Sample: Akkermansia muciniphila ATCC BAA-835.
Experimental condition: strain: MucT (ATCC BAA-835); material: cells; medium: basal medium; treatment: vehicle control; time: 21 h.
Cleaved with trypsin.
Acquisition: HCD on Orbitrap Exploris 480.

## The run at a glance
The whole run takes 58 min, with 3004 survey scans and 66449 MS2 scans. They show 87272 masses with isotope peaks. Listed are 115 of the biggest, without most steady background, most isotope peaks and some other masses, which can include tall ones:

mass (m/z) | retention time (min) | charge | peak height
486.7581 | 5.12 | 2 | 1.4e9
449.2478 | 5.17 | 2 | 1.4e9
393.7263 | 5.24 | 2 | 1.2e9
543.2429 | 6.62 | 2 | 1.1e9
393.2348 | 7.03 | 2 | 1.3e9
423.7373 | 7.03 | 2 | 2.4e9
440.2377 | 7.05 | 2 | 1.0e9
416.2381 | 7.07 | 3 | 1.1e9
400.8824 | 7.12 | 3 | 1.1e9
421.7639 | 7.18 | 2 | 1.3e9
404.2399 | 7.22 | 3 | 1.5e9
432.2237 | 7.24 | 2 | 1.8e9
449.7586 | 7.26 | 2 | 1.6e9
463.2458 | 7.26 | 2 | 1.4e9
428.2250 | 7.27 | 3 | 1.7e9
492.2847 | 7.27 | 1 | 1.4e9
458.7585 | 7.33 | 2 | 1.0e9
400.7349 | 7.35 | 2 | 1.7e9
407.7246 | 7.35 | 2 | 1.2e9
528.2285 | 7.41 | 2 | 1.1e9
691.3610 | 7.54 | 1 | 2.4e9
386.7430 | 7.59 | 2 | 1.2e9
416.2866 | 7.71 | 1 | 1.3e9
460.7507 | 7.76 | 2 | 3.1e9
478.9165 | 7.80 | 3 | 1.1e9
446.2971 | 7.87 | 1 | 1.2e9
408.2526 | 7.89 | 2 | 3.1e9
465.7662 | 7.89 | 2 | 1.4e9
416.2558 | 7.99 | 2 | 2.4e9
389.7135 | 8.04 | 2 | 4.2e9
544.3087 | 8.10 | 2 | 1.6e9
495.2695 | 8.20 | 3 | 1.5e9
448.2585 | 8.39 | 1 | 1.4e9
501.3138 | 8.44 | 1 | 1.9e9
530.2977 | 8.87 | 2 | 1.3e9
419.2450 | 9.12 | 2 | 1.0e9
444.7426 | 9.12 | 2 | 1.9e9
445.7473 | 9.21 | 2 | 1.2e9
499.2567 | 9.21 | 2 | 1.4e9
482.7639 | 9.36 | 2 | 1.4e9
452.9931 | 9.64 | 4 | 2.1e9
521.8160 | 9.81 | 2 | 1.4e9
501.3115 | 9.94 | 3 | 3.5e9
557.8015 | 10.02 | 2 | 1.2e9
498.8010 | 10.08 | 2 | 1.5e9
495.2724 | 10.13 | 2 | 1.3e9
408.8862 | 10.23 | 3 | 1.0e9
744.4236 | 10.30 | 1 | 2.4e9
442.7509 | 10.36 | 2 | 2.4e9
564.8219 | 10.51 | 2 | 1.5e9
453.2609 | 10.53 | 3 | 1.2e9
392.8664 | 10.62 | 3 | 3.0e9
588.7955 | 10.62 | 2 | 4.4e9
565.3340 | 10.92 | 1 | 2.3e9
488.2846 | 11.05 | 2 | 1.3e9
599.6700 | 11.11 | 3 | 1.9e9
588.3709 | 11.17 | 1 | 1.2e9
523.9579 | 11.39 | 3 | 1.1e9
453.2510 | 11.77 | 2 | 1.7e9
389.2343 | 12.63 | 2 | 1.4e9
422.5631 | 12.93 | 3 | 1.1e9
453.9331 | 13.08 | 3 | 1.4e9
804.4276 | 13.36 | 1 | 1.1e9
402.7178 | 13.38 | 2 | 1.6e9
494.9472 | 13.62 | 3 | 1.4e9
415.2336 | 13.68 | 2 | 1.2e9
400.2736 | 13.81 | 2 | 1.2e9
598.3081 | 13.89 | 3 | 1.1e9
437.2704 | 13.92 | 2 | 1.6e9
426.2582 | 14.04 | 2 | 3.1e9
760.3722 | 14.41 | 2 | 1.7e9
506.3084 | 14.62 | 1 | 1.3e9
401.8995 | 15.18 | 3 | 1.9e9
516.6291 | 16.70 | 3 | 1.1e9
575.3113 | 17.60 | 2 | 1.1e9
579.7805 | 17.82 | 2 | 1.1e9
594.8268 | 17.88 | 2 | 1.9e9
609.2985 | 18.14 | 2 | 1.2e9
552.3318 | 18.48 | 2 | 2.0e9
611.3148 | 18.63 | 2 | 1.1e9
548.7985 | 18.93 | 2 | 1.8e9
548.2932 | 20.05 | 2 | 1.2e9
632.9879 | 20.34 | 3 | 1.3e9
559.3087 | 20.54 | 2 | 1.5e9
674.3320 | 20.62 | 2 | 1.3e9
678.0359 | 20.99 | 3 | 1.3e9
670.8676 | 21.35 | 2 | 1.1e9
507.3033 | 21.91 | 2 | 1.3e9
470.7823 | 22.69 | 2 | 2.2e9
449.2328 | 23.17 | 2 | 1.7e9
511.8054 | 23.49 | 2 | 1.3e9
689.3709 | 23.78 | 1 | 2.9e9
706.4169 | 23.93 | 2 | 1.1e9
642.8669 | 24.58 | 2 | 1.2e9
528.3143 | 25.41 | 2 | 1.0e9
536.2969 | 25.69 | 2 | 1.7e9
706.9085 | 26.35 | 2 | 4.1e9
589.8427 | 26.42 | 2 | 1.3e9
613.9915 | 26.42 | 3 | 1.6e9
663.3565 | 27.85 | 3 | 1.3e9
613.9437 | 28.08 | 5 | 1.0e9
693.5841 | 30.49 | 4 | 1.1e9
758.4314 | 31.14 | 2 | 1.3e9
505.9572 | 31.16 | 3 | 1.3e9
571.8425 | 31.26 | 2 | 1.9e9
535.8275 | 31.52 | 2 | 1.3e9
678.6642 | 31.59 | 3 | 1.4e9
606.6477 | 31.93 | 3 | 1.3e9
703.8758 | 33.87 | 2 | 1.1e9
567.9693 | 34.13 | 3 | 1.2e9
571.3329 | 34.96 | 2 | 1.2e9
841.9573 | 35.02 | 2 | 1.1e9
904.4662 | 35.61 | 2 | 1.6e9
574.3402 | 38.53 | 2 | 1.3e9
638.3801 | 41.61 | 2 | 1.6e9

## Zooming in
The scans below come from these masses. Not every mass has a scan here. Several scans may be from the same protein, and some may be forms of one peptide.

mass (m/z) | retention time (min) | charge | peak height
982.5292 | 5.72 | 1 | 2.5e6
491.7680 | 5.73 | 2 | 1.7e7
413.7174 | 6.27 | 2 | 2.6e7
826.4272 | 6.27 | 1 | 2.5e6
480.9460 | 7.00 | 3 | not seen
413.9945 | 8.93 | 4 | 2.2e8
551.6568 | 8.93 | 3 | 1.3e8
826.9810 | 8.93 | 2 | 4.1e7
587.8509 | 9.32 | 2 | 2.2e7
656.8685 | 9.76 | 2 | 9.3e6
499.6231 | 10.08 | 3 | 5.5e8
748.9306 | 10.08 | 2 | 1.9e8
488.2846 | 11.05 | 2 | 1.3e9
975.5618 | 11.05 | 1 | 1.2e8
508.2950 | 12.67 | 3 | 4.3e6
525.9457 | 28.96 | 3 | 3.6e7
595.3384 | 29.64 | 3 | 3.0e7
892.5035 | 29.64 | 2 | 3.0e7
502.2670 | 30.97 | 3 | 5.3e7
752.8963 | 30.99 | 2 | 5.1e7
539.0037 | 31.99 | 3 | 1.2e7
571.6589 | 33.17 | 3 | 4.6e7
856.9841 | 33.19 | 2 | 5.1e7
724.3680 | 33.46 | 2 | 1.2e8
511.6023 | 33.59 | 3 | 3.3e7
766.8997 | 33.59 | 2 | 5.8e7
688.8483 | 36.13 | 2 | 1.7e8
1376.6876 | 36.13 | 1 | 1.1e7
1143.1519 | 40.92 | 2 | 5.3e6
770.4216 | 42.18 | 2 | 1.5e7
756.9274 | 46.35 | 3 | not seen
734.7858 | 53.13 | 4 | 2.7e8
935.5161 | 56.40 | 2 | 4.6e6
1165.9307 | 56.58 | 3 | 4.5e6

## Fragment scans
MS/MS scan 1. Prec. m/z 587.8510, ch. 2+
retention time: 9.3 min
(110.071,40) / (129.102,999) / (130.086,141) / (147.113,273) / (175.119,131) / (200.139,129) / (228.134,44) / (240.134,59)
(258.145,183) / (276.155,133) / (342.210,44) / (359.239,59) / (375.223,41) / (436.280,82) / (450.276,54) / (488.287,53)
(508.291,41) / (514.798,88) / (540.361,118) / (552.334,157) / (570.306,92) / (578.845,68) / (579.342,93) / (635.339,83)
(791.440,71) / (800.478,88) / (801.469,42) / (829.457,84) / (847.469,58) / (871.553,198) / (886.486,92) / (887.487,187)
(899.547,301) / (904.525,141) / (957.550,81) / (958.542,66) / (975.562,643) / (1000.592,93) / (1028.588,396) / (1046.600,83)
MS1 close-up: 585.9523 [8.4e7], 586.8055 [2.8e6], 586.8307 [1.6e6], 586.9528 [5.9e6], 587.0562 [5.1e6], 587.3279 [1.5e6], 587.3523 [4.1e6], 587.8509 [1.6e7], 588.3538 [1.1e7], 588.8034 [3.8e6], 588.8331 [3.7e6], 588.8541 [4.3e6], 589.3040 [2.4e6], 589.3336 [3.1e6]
Peak annotations:
- 147.11: y1
- 276.16: y2
- 375.22: y3
- 635.34: y5
- 791.44: y6
- 904.53: y7
- 975.56: y8
- 488.29: y8++
- 552.33: y9++
- 200.14: b2
- 540.36: b5
- 800.48: b7
- 899.55: b8
- 450.28: b8++
- 1028.59: b9
- 514.80: b9++
- 129.10: y1-H2O
- 130.09: y1-NH3
- 258.15: y2-H2O
- 957.55: y8-H2O
- 958.54: y8-NH3
- 871.55: a8
- 1000.59: a9
- 578.85: precursor-H2O++
- 579.34: precursor-NH3++
Best match: AKALRPYVEK - 99%

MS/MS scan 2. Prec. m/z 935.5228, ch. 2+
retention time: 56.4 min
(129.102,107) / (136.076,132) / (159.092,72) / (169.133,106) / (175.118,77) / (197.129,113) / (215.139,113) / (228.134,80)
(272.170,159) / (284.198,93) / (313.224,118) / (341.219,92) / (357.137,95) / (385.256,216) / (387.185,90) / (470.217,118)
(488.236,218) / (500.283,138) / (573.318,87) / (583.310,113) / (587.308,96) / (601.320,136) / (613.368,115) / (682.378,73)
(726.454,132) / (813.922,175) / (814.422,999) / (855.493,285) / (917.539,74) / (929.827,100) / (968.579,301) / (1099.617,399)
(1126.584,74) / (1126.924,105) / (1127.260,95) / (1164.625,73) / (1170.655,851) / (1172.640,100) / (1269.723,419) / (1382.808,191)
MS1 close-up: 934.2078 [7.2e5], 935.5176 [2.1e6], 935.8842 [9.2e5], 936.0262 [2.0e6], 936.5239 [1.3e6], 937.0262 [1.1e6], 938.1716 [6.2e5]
Peak annotations:
- 175.12: y1
- 272.17: y2
- 385.26: y3
- 500.28: y4
- 613.37: y5
- 726.45: y6
- 855.49: y7
- 968.58: y8
- 1099.62: y9
- 1170.66: y10
- 1269.72: y11
- 1382.81: y12
- 215.14: b2
- 488.24: b5
- 601.32: b6
- 197.13: b2-H2O
- 583.31: b6-H2O
- 682.38: b7-H2O
- 1126.58: b11-H2O
- 284.20: internal ALV
- 387.19: internal DSAL
Best match: LTDSALVAMIEIIDLPR - 99%

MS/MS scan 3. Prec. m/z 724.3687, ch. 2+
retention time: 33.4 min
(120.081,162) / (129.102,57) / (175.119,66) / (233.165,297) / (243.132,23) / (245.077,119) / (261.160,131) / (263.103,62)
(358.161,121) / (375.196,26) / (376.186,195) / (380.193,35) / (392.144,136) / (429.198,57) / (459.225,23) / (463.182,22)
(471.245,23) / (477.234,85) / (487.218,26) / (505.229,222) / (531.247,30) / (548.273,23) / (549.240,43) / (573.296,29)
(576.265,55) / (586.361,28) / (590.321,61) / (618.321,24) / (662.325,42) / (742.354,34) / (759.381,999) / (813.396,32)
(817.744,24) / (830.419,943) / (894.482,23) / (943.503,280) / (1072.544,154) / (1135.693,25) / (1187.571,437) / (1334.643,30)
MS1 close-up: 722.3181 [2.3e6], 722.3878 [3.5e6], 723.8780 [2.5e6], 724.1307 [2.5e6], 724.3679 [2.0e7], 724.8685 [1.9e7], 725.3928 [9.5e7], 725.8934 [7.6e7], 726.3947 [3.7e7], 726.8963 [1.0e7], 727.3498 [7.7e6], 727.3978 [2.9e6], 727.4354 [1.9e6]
Peak annotations:
- 175.12: y1
- 375.20: y3
- 549.24: y4
- 662.33: y5
- 759.38: y6
- 380.19: y6++
- 830.42: y7
- 943.50: y8
- 1072.54: y9
- 1187.57: y10
- 1334.64: y11
- 261.16: b2
- 376.19: b3
- 505.23: b4
- 742.35: y6-NH3
- 813.40: y7-NH3
- 487.22: b4-H2O
- 233.17: a2
- 477.23: a4
- 243.13: internal EI
- 245.08: internal DE
- 263.10: internal FD
- 358.16: internal DEI
- 392.14: internal FDE
- 429.20: internal DEIA
- 120.08: imm. F
Best match: LFDEIAPLC(+71.04)AER - 75%

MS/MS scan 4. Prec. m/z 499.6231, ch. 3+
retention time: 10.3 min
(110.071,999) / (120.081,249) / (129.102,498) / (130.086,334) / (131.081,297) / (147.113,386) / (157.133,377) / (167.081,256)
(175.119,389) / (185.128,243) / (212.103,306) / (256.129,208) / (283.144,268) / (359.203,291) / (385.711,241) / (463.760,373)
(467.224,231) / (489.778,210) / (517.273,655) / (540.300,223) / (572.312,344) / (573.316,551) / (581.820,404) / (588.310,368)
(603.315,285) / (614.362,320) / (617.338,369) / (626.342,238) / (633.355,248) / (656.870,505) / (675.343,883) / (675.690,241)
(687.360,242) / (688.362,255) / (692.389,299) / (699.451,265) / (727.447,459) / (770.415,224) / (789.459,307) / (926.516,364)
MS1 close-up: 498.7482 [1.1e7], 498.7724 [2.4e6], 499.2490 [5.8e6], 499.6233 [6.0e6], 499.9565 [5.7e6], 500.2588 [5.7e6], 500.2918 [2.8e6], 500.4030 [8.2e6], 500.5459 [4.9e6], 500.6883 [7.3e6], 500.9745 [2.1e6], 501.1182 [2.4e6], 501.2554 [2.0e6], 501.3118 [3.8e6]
Peak annotations:
- 147.11: y1
- 633.36: y6
- 770.42: y7
- 385.71: y7++
- 614.36: b6
- 727.45: b7
- 489.78: b9++
- 540.30: b10++
- 626.34: b12++
- 129.10: y1-H2O
- 130.09: y1-NH3
- 581.82: b11-H2O++
- 617.34: b12-H2O++
- 699.45: a7
- 110.07: imm. H
Best match: RLATATIHNTTAVK - 98%

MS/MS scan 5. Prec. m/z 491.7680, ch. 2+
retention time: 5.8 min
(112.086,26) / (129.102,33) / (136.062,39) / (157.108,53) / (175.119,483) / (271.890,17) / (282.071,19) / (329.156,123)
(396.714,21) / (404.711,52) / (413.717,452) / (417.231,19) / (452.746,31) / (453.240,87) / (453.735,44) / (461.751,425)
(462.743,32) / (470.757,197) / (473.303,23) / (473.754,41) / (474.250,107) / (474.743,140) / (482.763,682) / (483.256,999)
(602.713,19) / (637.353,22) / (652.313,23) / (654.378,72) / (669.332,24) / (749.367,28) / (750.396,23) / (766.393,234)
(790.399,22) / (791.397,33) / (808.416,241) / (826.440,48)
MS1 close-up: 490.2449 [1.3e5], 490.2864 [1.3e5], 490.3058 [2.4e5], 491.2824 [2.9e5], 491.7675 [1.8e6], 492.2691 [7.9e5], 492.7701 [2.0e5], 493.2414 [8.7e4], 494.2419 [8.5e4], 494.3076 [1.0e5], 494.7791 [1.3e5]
Peak annotations:
- 175.12: y1
- 654.38: y5
- 413.72: y7++
- 329.16: b3
- 652.31: b6
- 808.42: b7
- 404.71: b7++
- 157.11: y1-H2O
- 637.35: y5-NH3
- 790.40: b7-H2O
- 791.40: b7-NH3
- 482.76: precursor-H2O++
- 483.26: precursor-NH3++
- 112.09: imm. R-NH3
Best match: RGDVHSRR - 90%

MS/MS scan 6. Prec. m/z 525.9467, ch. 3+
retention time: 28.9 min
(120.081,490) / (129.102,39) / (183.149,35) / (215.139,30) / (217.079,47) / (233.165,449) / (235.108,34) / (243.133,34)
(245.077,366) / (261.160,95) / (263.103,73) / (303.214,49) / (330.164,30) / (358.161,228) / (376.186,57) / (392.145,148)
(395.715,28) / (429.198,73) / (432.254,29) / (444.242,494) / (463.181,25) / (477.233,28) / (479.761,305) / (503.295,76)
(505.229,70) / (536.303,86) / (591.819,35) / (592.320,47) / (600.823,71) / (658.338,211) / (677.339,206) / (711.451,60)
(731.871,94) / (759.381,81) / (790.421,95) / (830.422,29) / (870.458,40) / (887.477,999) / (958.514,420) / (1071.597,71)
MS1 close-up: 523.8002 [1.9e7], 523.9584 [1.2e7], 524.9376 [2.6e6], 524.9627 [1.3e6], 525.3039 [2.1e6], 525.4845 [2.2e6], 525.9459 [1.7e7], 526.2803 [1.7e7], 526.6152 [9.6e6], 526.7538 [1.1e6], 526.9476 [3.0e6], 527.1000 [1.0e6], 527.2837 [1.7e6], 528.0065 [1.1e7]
Peak annotations:
- 303.21: y2
- 432.25: y3
- 503.30: y4
- 677.34: y5
- 790.42: y6
- 395.72: y6++
- 887.48: y7
- 444.24: y7++
- 958.51: y8
- 479.76: y8++
- 1071.60: y9
- 536.30: y9++
- 600.82: y10++
- 658.34: y11++
- 731.87: y12++
- 261.16: b2
- 376.19: b3
- 505.23: b4
- 129.10: y1-H2O
- 591.82: y10-H2O++
- 233.17: a2
- 477.23: a4
- 215.14: internal EI-CO
- 235.11: internal FD-CO
- 243.13: internal EI
- 245.08: internal DE
- 263.10: internal FD
- 358.16: internal DEI
- 392.15: internal FDE
- 429.20: internal DEIA
- 120.08: imm. F
- 592.32: y10-H2O++ iso1
Best match: LFDEIAPLC(+71.04)AERK - 90%

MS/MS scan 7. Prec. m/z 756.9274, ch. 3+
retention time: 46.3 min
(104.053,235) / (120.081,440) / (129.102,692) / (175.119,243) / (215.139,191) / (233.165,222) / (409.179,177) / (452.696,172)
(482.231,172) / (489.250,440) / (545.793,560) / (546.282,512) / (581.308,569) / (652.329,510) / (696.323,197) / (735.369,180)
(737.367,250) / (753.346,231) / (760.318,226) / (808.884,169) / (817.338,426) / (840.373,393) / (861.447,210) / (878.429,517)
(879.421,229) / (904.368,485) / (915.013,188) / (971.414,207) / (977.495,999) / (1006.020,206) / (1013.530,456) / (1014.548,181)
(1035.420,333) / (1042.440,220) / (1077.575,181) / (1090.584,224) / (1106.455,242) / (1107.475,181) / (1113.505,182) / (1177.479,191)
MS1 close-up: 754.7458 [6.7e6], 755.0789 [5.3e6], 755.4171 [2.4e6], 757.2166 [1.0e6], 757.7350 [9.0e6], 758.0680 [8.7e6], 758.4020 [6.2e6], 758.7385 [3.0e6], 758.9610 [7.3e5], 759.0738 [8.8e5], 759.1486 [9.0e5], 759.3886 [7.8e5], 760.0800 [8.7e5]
Peak annotations: none made
Best match: none found

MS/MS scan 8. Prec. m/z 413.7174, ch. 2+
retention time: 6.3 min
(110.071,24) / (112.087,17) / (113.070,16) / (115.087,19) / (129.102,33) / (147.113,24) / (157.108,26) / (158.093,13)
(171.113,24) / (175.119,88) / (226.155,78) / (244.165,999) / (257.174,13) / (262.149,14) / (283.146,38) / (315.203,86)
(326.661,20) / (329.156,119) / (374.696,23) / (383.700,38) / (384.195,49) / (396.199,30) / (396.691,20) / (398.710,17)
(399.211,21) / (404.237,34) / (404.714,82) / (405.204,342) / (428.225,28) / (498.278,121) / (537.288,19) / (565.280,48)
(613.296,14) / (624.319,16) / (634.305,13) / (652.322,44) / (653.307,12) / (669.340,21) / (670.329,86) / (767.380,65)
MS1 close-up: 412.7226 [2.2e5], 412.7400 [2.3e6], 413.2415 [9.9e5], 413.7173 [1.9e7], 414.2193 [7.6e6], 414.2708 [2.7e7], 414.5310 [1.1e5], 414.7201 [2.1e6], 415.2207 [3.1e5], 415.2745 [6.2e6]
Compared with scan 5, this peptide measures about 156.10 Da lighter. Shared peaks include that scan's b3, b6 and y1. Moved by the same mass, divided by the ion's charge: that scan's b7++ to 326.66 (b6++ here), y5 to 498.28 (y4 here).
Peak annotations:
- 175.12: y1
- 262.15: y2
- 399.21: y3
- 498.28: y4
- 613.30: y5
- 670.33: y6
- 329.16: b3
- 428.23: b4
- 565.28: b5
- 283.15: b5++
- 652.32: b6
- 326.66: b6++
- 157.11: y1-H2O
- 158.09: y1-NH3
- 653.31: y6-NH3
- 634.31: b6-H2O
- 537.29: a5
- 624.32: a6
- 404.71: precursor-H2O++
- 405.20: precursor-NH3++
- 110.07: imm. H
- 112.09: imm. R-NH3
Best match: RGDVHSR - 99%

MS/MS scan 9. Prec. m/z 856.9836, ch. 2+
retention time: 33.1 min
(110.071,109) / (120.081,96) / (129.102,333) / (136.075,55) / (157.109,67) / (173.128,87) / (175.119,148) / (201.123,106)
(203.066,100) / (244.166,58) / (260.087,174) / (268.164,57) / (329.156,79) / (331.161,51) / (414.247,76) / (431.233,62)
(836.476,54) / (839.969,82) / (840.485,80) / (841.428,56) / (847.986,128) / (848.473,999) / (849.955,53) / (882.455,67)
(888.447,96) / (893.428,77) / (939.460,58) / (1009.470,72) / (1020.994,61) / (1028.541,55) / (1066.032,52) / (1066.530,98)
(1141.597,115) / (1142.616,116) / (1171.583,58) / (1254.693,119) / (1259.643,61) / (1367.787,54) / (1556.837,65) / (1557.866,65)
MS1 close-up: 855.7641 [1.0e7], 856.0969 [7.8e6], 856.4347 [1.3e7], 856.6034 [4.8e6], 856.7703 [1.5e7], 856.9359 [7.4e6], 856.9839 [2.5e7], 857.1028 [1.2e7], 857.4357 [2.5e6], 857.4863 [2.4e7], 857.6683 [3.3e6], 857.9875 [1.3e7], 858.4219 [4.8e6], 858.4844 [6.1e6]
Peak annotations:
- 175.12: y1
- 1259.64: y12
- 1556.84: y15
- 1028.54: b10
- 1141.60: b11
- 1254.69: b12
- 1367.79: b13
- 157.11: y1-H2O
- 329.16: y3-NH3
- 1171.58: y11-NH3
- 847.99: precursor-H2O++
- 848.47: precursor-NH3++
- 173.13: internal SL-CO
- 201.12: internal SL
Best match: RALLANQACSLILNGR - 90%

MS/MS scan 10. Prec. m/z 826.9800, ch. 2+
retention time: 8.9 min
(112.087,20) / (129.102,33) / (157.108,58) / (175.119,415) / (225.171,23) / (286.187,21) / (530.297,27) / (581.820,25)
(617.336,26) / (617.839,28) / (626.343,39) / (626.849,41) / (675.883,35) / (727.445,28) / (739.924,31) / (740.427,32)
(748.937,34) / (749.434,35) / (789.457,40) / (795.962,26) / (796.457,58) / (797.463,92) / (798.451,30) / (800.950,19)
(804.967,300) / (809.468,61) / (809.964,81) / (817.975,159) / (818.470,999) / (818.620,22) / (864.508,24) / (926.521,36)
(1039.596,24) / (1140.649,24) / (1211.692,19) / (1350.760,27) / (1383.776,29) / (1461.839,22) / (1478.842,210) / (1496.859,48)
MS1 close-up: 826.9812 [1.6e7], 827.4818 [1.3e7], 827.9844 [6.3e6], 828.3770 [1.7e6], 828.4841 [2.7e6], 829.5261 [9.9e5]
Compared with scan 4, this peptide measures about 156.10 Da heavier. The peaks in common include that scan's b7 and b12++. Shifted by that mass: that scan's y6 to 789.46 (y7 here), y7 to 926.52 (y8 here).
Peak annotations:
- 175.12: y1
- 789.46: y7
- 926.52: y8
- 1039.60: y9
- 1140.65: y10
- 1211.69: y11
- 1383.78: y13
- 1496.86: y14
- 748.94: y14++
- 727.45: b7
- 864.51: b8
- 626.34: b12++
- 1350.76: b13
- 675.88: b13++
- 1478.84: b14
- 739.92: b14++
- 157.11: y1-H2O
- 286.19: y2-NH3
- 740.43: y14-NH3++
- 581.82: b11-H2O++
- 617.34: b12-H2O++
- 617.84: b12-NH3++
- 1461.84: b14-NH3
- 817.98: precursor-H2O++
- 818.47: precursor-NH3++
- 112.09: imm. R-NH3
- 626.85: b12++ iso1
- 749.43: y14++ iso1
Best match: RLATATIHNTTAVKR - 99%

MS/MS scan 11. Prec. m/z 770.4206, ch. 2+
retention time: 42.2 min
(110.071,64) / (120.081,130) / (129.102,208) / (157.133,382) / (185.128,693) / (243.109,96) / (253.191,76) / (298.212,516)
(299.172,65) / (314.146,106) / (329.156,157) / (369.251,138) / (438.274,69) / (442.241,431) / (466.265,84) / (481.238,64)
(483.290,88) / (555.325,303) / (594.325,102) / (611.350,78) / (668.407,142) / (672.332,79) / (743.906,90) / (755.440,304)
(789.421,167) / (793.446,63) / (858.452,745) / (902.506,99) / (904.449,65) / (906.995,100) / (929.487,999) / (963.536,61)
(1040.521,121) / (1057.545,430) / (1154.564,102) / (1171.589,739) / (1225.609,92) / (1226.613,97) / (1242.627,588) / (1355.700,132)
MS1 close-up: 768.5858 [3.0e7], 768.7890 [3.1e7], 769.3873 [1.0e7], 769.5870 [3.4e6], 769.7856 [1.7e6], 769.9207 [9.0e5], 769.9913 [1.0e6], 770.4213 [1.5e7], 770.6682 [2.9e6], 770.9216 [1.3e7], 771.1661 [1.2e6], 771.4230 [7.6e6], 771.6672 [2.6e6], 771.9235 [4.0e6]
Peak annotations:
- 329.16: y3
- 442.24: y4
- 555.33: y5
- 668.41: y6
- 755.44: y7
- 858.45: y8
- 929.49: y9
- 1057.55: y10
- 1171.59: y11
- 1242.63: y12
- 1355.70: y13
- 185.13: b2
- 298.21: b3
- 369.25: b4
- 483.29: b5
- 611.35: b6
- 1040.52: y10-NH3
- 1154.56: y11-NH3
- 1225.61: y12-NH3
- 466.27: b5-NH3
- 594.33: b6-NH3
- 157.13: a2
- 243.11: internal NQ
- 299.17: internal LAN
- 314.15: internal ANQ
- 1226.61: y12-NH3 iso1
Best match: ALLANQACSLILN(-17.03)GR - 70%

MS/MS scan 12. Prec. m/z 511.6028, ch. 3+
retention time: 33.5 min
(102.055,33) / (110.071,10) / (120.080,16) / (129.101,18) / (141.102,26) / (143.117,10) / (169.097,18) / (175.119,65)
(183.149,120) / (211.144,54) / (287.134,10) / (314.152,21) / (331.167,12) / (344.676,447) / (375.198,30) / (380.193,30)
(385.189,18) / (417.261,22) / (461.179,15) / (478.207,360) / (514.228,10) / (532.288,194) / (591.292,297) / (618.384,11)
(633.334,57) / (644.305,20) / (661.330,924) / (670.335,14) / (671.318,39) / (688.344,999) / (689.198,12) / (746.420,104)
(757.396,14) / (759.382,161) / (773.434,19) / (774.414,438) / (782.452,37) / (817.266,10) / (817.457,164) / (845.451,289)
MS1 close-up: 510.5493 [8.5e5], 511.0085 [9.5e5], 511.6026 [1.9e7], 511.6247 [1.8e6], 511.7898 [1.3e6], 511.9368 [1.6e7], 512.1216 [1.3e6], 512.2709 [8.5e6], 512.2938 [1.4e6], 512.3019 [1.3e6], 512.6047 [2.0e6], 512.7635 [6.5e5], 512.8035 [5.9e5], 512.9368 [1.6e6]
Peak annotations:
- 175.12: y1
- 375.20: y3
- 478.21: y4
- 591.29: y5
- 688.34: y6
- 344.68: y6++
- 759.38: y7
- 380.19: y7++
- 417.26: b3
- 532.29: b4
- 661.33: b5
- 331.17: b5++
- 774.41: b6
- 845.45: b7
- 287.13: y2-NH3
- 461.18: y4-NH3
- 670.34: y6-H2O
- 671.32: y6-NH3
- 644.31: b5-NH3
- 633.33: a5
- 746.42: a6
- 817.46: a7
- 141.10: internal AP-CO
- 169.10: internal AP
- 183.15: internal PL-CO
- 211.14: internal PL
- 314.15: internal PLC
- 385.19: internal APLC
- 102.06: imm. E
- 120.08: imm. F
Best match: RLFDEIAPLCAER - 99%

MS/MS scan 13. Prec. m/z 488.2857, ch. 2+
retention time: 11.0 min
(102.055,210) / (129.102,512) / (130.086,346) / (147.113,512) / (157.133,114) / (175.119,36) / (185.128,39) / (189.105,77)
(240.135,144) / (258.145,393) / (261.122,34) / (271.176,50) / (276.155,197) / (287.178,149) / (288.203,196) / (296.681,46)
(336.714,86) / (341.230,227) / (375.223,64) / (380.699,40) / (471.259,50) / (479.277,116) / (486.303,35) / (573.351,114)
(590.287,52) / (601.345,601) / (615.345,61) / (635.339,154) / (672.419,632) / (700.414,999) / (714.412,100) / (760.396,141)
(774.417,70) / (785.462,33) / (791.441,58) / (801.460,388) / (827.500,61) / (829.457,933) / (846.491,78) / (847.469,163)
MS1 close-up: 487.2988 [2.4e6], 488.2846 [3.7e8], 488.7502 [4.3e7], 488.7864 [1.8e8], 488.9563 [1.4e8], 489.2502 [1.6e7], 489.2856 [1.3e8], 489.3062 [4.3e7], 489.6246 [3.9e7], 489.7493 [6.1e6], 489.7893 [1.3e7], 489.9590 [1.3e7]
Compared with scan 1, this peptide measures about 199.13 Da lighter. The peaks in common include that scan's y1, y2, y3, y5 and y6. Shifted by that mass: scan 1's b5 to 341.23 (b3 here), b7 to 601.35 (b5 here), b8 to 700.41 (b6 here), b9 to 829.46 (b7 here).
Peak annotations:
- 147.11: y1
- 276.16: y2
- 375.22: y3
- 635.34: y5
- 791.44: y6
- 185.13: b2
- 341.23: b3
- 601.35: b5
- 700.41: b6
- 829.46: b7
- 129.10: y1-H2O
- 130.09: y1-NH3
- 258.15: y2-H2O
- 774.42: y6-NH3
- 157.13: a2
- 573.35: a5
- 672.42: a6
- 801.46: a7
- 479.28: precursor-H2O++
- 261.12: internal PY
- 102.06: imm. E
Best match: ALRPYVEK - 99%
Likely also present: QGKNPLIVEGKGPK (3+, m/z 488.96): y5 486.30, y6 615.35, y7 714.41, y8 827.50

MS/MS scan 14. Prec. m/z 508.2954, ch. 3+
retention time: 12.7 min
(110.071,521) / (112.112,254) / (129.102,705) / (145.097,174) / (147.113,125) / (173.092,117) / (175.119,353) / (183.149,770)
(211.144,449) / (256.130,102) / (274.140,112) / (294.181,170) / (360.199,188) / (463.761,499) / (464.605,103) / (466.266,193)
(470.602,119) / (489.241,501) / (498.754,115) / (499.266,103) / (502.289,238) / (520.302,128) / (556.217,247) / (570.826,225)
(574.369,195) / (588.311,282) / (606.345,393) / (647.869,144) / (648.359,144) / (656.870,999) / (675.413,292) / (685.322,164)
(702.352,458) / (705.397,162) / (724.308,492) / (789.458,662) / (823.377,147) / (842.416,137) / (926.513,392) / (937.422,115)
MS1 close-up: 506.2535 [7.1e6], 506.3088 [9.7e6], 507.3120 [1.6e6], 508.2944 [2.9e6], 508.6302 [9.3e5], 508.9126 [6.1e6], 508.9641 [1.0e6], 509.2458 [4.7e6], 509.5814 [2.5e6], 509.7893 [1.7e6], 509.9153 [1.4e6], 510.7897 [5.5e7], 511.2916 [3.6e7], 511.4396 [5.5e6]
Peak annotations:
- 175.12: y1
- 574.37: y5
- 675.41: y6
- 789.46: y7
- 926.51: y8
- 463.76: y8++
- 520.30: y9++
- 570.83: y10++
- 606.35: y11++
- 656.87: y12++
- 211.14: b2
- 647.87: y12-H2O++
- 648.36: y12-NH3++
- 294.18: b3-H2O
- 466.27: b5-H2O
- 112.11: a1
- 183.15: a2
- 502.29: precursor-H2O+++
- 145.10: internal AT-CO
- 173.09: internal AT
- 256.13: internal TAT-H2O
- 274.14: internal TAT
- 110.07: imm. H
Best match: (+26.02)-LATATIHNTTAVKR - 35%

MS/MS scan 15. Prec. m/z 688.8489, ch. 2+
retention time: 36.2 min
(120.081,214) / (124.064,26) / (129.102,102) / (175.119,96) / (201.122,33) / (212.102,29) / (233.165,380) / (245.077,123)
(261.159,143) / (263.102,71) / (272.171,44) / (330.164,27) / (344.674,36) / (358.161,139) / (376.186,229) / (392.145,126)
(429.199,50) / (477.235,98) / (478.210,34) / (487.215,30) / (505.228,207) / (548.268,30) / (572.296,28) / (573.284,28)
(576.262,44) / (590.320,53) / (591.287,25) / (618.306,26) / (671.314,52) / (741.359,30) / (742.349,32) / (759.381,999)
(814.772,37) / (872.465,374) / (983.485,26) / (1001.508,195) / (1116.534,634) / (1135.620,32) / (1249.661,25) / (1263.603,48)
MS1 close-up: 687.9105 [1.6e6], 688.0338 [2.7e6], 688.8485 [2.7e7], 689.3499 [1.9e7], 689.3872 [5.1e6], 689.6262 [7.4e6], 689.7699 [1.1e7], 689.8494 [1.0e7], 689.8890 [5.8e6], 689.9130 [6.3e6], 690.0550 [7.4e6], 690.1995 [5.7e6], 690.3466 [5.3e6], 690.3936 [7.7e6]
Against scan 12, this peptide measures about 156.10 Da lighter. Recurring here: that scan's y1, y4, y5, y6++ and y7. Moved by the same mass: that scan's b3 to 261.16 (b2 here), b4 to 376.19 (b3 here), b5 to 505.23 (b4 here).
Peak annotations:
- 175.12: y1
- 478.21: y4
- 591.29: y5
- 344.67: y6++
- 759.38: y7
- 872.47: y8
- 1001.51: y9
- 1116.53: y10
- 1263.60: y11
- 261.16: b2
- 376.19: b3
- 505.23: b4
- 573.28: y5-H2O
- 671.31: y6-NH3
- 742.35: y7-NH3
- 487.22: b4-H2O
- 233.17: a2
- 477.24: a4
- 245.08: internal DE
- 263.10: internal FD
- 358.16: internal DEI
- 392.15: internal FDE
- 429.20: internal DEIA
- 120.08: imm. F
Best match: LFDEIAPLCAER - 99%

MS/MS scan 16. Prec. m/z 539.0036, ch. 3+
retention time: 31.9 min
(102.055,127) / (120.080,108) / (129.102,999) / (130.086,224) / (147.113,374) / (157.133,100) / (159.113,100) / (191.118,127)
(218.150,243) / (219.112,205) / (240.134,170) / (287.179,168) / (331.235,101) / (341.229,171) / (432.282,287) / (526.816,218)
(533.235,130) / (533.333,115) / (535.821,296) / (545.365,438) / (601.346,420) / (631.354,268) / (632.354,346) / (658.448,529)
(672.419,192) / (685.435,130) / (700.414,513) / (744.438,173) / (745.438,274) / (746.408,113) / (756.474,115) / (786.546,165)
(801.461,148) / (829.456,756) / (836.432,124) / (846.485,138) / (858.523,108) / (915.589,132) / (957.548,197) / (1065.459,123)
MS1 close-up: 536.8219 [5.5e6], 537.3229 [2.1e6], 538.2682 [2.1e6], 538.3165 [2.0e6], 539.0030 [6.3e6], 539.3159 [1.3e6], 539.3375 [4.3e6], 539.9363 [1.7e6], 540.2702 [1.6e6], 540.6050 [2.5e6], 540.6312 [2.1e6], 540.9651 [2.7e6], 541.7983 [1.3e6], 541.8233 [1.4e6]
Compared with scan 13, the neutral mass is about 639.43 Da heavier. Recurring here: scan 13's b3, b5, b6, b7 and y1. Moved by the same mass: scan 13's y2 to 915.59 (y8 here).
Peak annotations:
- 147.11: y1
- 218.15: y2
- 331.24: y3
- 432.28: y4
- 545.37: y5
- 658.45: y6
- 786.55: y7
- 915.59: y8
- 341.23: b3
- 601.35: b5
- 700.41: b6
- 829.46: b7
- 957.55: b8
- 535.82: b9++
- 129.10: y1-H2O
- 130.09: y1-NH3
- 526.82: b9-H2O++
- 157.13: a2
- 672.42: a6
- 801.46: a7
- 102.06: imm. E
Best match: ALRPYVEKLITLAK - 99%

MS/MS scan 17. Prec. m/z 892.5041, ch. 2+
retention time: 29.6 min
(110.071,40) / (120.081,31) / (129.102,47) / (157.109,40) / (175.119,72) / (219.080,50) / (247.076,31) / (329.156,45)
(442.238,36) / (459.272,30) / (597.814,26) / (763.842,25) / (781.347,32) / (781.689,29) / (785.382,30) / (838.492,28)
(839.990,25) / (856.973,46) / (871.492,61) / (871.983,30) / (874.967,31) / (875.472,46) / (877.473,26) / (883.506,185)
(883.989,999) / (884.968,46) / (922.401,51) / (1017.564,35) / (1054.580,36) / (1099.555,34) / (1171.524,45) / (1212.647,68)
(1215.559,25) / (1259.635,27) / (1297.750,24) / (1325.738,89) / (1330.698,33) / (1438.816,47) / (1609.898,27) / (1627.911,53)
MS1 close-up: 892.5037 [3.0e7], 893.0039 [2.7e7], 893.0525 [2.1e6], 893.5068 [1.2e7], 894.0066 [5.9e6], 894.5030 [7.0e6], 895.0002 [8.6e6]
Compared with scan 9, the neutral mass is about 71.04 Da heavier. The peaks in common include scan 9's y1. Shifted by that mass: scan 9's b11 to 1212.65, b12 to 1325.74, b13 to 1438.82, y12 to 1330.70, y15 to 1627.91.
Peak annotations:
- 175.12: y1
- 459.27: y4
- 1017.56: y9
- 1259.64: y11
- 1330.70: y12
- 1627.91: y15
- 838.49: b8
- 1099.56: b10
- 1212.65: b11
- 1325.74: b12
- 1438.82: b13
- 1609.90: b15
- 157.11: y1-H2O
- 329.16: y3-NH3
- 442.24: y4-NH3
- 597.81: b11-H2O++
- 1297.75: a12
- 883.51: precursor-H2O++
- 883.99: precursor-NH3++
Best match: RALLANQAC(+71.04)SLILNGR - 70%

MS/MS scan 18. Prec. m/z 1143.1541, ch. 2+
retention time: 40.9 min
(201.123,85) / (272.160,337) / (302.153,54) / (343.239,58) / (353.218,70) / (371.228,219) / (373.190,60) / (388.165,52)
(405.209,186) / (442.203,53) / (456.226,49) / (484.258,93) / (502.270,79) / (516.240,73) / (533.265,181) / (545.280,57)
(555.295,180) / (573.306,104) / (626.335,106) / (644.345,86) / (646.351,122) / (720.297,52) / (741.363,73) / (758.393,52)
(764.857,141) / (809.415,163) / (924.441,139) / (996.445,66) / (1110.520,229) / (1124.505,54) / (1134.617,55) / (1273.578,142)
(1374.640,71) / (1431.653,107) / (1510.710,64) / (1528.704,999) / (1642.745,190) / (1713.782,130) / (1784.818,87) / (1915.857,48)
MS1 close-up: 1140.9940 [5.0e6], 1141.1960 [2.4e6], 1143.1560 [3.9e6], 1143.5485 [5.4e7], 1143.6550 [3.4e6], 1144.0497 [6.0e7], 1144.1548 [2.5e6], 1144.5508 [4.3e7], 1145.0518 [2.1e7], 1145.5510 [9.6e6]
Peak annotations:
- 201.12: y2-NH3
Best match: ALLANQACSLILNGRITTTLAK - 60%
Likely also present: SIAVMAANPGTYWDYIQGGSGK (2+, m/z 1143.55): b3 272.16, b4 371.23, y5 405.21, b5 502.27, y6 533.27, b6 573.31, b7 644.35, y7 646.35, y8 809.42, y9 924.44, y10 1110.52, y11 1273.58, y12 1374.64, y13 1431.65, y14 1528.70, y15 1642.75, y16 1713.78, y17 1784.82, y18 1915.86

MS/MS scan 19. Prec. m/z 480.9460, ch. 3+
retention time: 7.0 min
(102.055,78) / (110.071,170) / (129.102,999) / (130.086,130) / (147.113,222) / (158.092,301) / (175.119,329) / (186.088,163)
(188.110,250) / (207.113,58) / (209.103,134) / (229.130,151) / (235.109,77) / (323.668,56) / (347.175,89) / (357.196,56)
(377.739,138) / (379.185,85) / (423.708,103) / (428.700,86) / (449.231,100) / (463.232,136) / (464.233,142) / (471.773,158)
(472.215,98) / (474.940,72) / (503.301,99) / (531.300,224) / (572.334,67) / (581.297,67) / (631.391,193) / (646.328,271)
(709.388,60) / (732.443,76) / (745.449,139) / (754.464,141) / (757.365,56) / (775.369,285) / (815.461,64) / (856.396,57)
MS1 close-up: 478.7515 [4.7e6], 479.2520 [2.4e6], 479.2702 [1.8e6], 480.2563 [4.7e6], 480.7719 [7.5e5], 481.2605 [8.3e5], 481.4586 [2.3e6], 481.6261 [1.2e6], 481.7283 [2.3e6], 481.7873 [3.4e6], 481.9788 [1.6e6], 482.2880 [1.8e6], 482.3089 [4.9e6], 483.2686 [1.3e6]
Peak annotations:
- 175.12: y1
- 631.39: y5
- 732.44: y6
- 581.30: b5
- 709.39: b6
- 449.23: b8++
- 158.09: y1-NH3
- 474.94: precursor-H2O+++
- 110.07: imm. H
Best match: MRHGVKTSKLQR - 90%

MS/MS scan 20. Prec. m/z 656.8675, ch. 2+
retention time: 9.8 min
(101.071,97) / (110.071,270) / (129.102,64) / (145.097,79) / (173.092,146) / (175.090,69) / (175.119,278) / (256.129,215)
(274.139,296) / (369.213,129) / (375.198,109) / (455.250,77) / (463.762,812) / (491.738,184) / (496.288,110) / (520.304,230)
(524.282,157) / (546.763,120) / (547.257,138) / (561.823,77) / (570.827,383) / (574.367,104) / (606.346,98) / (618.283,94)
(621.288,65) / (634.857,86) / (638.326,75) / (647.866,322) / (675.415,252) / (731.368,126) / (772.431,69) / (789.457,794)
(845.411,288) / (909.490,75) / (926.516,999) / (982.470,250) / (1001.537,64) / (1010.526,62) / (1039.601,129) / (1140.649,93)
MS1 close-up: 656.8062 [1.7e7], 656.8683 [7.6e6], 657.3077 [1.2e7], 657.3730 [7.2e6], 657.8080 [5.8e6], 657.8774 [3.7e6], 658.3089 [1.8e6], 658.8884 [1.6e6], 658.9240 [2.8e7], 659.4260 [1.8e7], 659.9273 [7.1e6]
Compared with scan 10, this peptide measures about 340.23 Da lighter. Shared peaks include scan 10's y1, y7, y8, y9 and y10. Moved by the same mass: that scan's b8 to 524.28 (b5 here), b13 to 1010.53 (b10 here).
Peak annotations:
- 175.12: y1
- 574.37: y5
- 675.42: y6
- 789.46: y7
- 926.52: y8
- 463.76: y8++
- 1039.60: y9
- 520.30: y9++
- 1140.65: y10
- 570.83: y10++
- 606.35: y11++
- 173.09: b2
- 274.14: b3
- 524.28: b5
- 638.33: b6
- 1010.53: b10
- 772.43: y7-NH3
- 909.49: y8-NH3
- 455.25: y8-NH3++
- 561.82: y10-H2O++
- 256.13: b3-H2O
- 369.21: b4-H2O
- 145.10: a2
- 496.29: a5
- 647.87: precursor-H2O++
- 110.07: imm. H
Best match: TATIHNTTAVKR - 99%

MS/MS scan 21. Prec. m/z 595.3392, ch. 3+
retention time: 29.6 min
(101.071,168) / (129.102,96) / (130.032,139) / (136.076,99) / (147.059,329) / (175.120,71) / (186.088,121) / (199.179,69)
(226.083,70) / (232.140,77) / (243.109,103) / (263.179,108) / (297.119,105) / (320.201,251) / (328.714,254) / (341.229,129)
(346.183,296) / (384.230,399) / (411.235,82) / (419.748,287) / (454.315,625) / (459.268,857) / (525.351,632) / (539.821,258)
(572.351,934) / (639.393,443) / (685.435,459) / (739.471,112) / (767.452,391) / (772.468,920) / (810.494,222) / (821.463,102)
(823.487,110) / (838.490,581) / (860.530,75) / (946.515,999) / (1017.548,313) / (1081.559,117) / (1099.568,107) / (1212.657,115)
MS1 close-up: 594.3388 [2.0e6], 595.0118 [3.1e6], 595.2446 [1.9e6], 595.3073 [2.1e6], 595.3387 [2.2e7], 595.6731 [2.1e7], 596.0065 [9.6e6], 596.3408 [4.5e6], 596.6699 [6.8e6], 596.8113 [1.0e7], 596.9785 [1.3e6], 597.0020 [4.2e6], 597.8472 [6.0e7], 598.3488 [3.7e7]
Compared with scan 9, this peptide measures about 71.04 Da heavier. Shared peaks include scan 9's y1. Shifted by that mass: that scan's b10 to 1099.57, b11 to 1212.66.
Peak annotations:
- 175.12: y1
- 232.14: y2
- 346.18: y3
- 459.27: y4
- 572.35: y5
- 685.44: y6
- 772.47: y7
- 946.52: y8
- 1017.55: y9
- 341.23: b3
- 454.32: b4
- 525.35: b5
- 263.18: b5++
- 639.39: b6
- 320.20: b6++
- 767.45: b7
- 384.23: b7++
- 838.49: b8
- 419.75: b8++
- 1099.57: b10
- 1212.66: b11
- 821.46: b8-NH3
- 411.24: b8-NH3++
- 1081.56: b10-H2O
- 810.49: a8
- 186.09: internal AN
- 243.11: internal NQ
- 101.07: imm. Q
Best match: RALLANQAC(+71.04)SLILNGR - 90%

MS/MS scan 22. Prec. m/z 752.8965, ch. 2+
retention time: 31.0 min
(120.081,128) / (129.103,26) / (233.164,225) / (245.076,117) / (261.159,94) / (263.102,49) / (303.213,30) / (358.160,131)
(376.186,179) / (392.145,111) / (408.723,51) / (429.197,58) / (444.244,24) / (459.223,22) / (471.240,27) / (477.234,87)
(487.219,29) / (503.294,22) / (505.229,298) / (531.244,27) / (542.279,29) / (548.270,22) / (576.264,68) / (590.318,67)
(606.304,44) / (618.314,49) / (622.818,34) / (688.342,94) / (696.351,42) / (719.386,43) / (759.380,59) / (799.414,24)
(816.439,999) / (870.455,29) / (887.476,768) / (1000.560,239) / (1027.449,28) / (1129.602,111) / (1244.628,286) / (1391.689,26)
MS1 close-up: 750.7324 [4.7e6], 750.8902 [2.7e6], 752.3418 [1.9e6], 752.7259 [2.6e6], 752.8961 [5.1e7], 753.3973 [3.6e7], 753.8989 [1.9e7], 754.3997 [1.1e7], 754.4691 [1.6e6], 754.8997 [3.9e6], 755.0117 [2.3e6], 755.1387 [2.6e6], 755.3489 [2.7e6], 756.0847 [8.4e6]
Against scan 6, the neutral mass is about 71.04 Da lighter. The peaks in common include scan 6's b2, b3, b4, y2 and y4. Shifted by that mass, divided by the ion's charge: scan 6's y5 to 606.30, y6 to 719.39, y7 to 816.44, y7++ to 408.72, y8 to 887.48.
Peak annotations:
- 303.21: y2
- 503.29: y4
- 606.30: y5
- 719.39: y6
- 816.44: y7
- 408.72: y7++
- 887.48: y8
- 444.24: y8++
- 1000.56: y9
- 1129.60: y10
- 1244.63: y11
- 622.82: y11++
- 1391.69: y12
- 696.35: y12++
- 261.16: b2
- 376.19: b3
- 505.23: b4
- 618.31: b5
- 129.10: y1-H2O
- 799.41: y7-NH3
- 870.46: y8-NH3
- 487.22: b4-H2O
- 233.16: a2
- 477.23: a4
- 590.32: a5
- 245.08: internal DE
- 263.10: internal FD
- 358.16: internal DEI
- 392.15: internal FDE
- 429.20: internal DEIA
- 120.08: imm. F
Best match: LFDEIAPLCAERK - 99%

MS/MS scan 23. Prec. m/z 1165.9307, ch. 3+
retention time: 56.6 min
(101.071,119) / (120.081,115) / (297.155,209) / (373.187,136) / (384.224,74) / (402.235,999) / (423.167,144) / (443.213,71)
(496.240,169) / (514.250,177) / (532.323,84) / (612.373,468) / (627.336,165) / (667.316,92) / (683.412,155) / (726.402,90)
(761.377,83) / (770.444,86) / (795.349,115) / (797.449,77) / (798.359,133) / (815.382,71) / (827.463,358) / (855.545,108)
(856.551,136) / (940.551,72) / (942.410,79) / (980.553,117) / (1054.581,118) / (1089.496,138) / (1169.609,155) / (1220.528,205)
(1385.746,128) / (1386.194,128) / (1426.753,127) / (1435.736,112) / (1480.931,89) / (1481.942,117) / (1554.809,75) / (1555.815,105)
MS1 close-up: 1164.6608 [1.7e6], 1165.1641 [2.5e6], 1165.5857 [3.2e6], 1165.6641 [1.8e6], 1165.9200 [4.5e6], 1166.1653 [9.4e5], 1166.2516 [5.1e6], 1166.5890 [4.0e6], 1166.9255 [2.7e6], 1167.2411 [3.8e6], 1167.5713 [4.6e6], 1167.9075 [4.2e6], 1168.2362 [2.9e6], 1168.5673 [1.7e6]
Peak annotations:
- 443.21: b4
- 514.25: b5
- 627.34: b6
- 726.40: b7
- 496.24: b5-H2O
Best match: (+26.02)-LTDSALVAMIEIIDLPREAAEKEEAPATTEATA - 40%

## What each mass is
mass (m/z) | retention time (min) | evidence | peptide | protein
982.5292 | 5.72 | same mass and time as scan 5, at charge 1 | RGDVHSRR | rplQ
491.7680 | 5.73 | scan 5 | RGDVHSRR | rplQ
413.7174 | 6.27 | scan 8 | RGDVHSR | rplQ
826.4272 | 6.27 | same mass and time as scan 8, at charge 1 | RGDVHSR | rplQ
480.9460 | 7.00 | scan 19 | MRHGVKTSKLQR | rplQ
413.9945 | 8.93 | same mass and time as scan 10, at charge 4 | RLATATIHNTTAVKR | rplQ
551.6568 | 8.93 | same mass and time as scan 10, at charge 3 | RLATATIHNTTAVKR | rplQ
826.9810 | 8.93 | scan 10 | RLATATIHNTTAVKR | rplQ
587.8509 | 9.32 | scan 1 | AKALRPYVEK | rplQ
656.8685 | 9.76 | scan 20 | TATIHNTTAVKR | rplQ
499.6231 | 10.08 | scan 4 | RLATATIHNTTAVK | rplQ
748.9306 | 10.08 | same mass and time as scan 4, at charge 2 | RLATATIHNTTAVK | rplQ
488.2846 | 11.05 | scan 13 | ALRPYVEK | rplQ
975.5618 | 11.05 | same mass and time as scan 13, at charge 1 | ALRPYVEK | rplQ
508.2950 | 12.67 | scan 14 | (+26.02)-LATATIHNTTAVKR (only a guess) | rplQ, if the peptide is right
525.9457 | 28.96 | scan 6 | LFDEIAPLC(+71.04)AERK | rplQ
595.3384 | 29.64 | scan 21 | RALLANQAC(+71.04)SLILNGR | rplQ
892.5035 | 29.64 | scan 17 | RALLANQAC(+71.04)SLILNGR (uncertain) | rplQ, if the peptide is right
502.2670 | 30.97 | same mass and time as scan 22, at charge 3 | LFDEIAPLCAERK | rplQ
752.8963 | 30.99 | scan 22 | LFDEIAPLCAERK | rplQ
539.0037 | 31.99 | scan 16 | ALRPYVEKLITLAK | rplQ
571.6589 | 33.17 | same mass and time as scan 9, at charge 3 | RALLANQACSLILNGR | rplQ
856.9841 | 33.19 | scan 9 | RALLANQACSLILNGR | rplQ
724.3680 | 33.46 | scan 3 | LFDEIAPLC(+71.04)AER (uncertain) | rplQ, if the peptide is right
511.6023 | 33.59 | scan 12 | RLFDEIAPLCAER | rplQ
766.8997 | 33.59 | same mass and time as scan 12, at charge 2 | RLFDEIAPLCAER | rplQ
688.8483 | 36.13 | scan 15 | LFDEIAPLCAER | rplQ
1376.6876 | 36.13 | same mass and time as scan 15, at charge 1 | LFDEIAPLCAER | rplQ
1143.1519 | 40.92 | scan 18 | ALLANQACSLILNGRITTTLAK (uncertain) | rplQ, if the peptide is right
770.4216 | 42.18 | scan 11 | ALLANQACSLILN(-17.03)GR (uncertain) | rplQ, if the peptide is right
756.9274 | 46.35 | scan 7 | no label | -
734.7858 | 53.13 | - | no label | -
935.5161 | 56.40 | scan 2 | LTDSALVAMIEIIDLPR | rplQ
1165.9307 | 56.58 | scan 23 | (+26.02)-LTDSALVAMIEIIDLPREAAEKEEAPATTEATA (only a guess) | rplQ, if the peptide is right

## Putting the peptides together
- Scans 1, 2, 4, 5, 6, 8, 9, 10, 12, 13, 15, 16, 19, 20, 21 and 22: 14 peptides of Large ribosomal subunit protein bL17 (rplQ, B2UL54). These scans cover residues 1-12, 18-33, 41-91 and 104-120 of its 136 residues. Scans 3, 11, 14, 17, 18 and 23 may belong here too.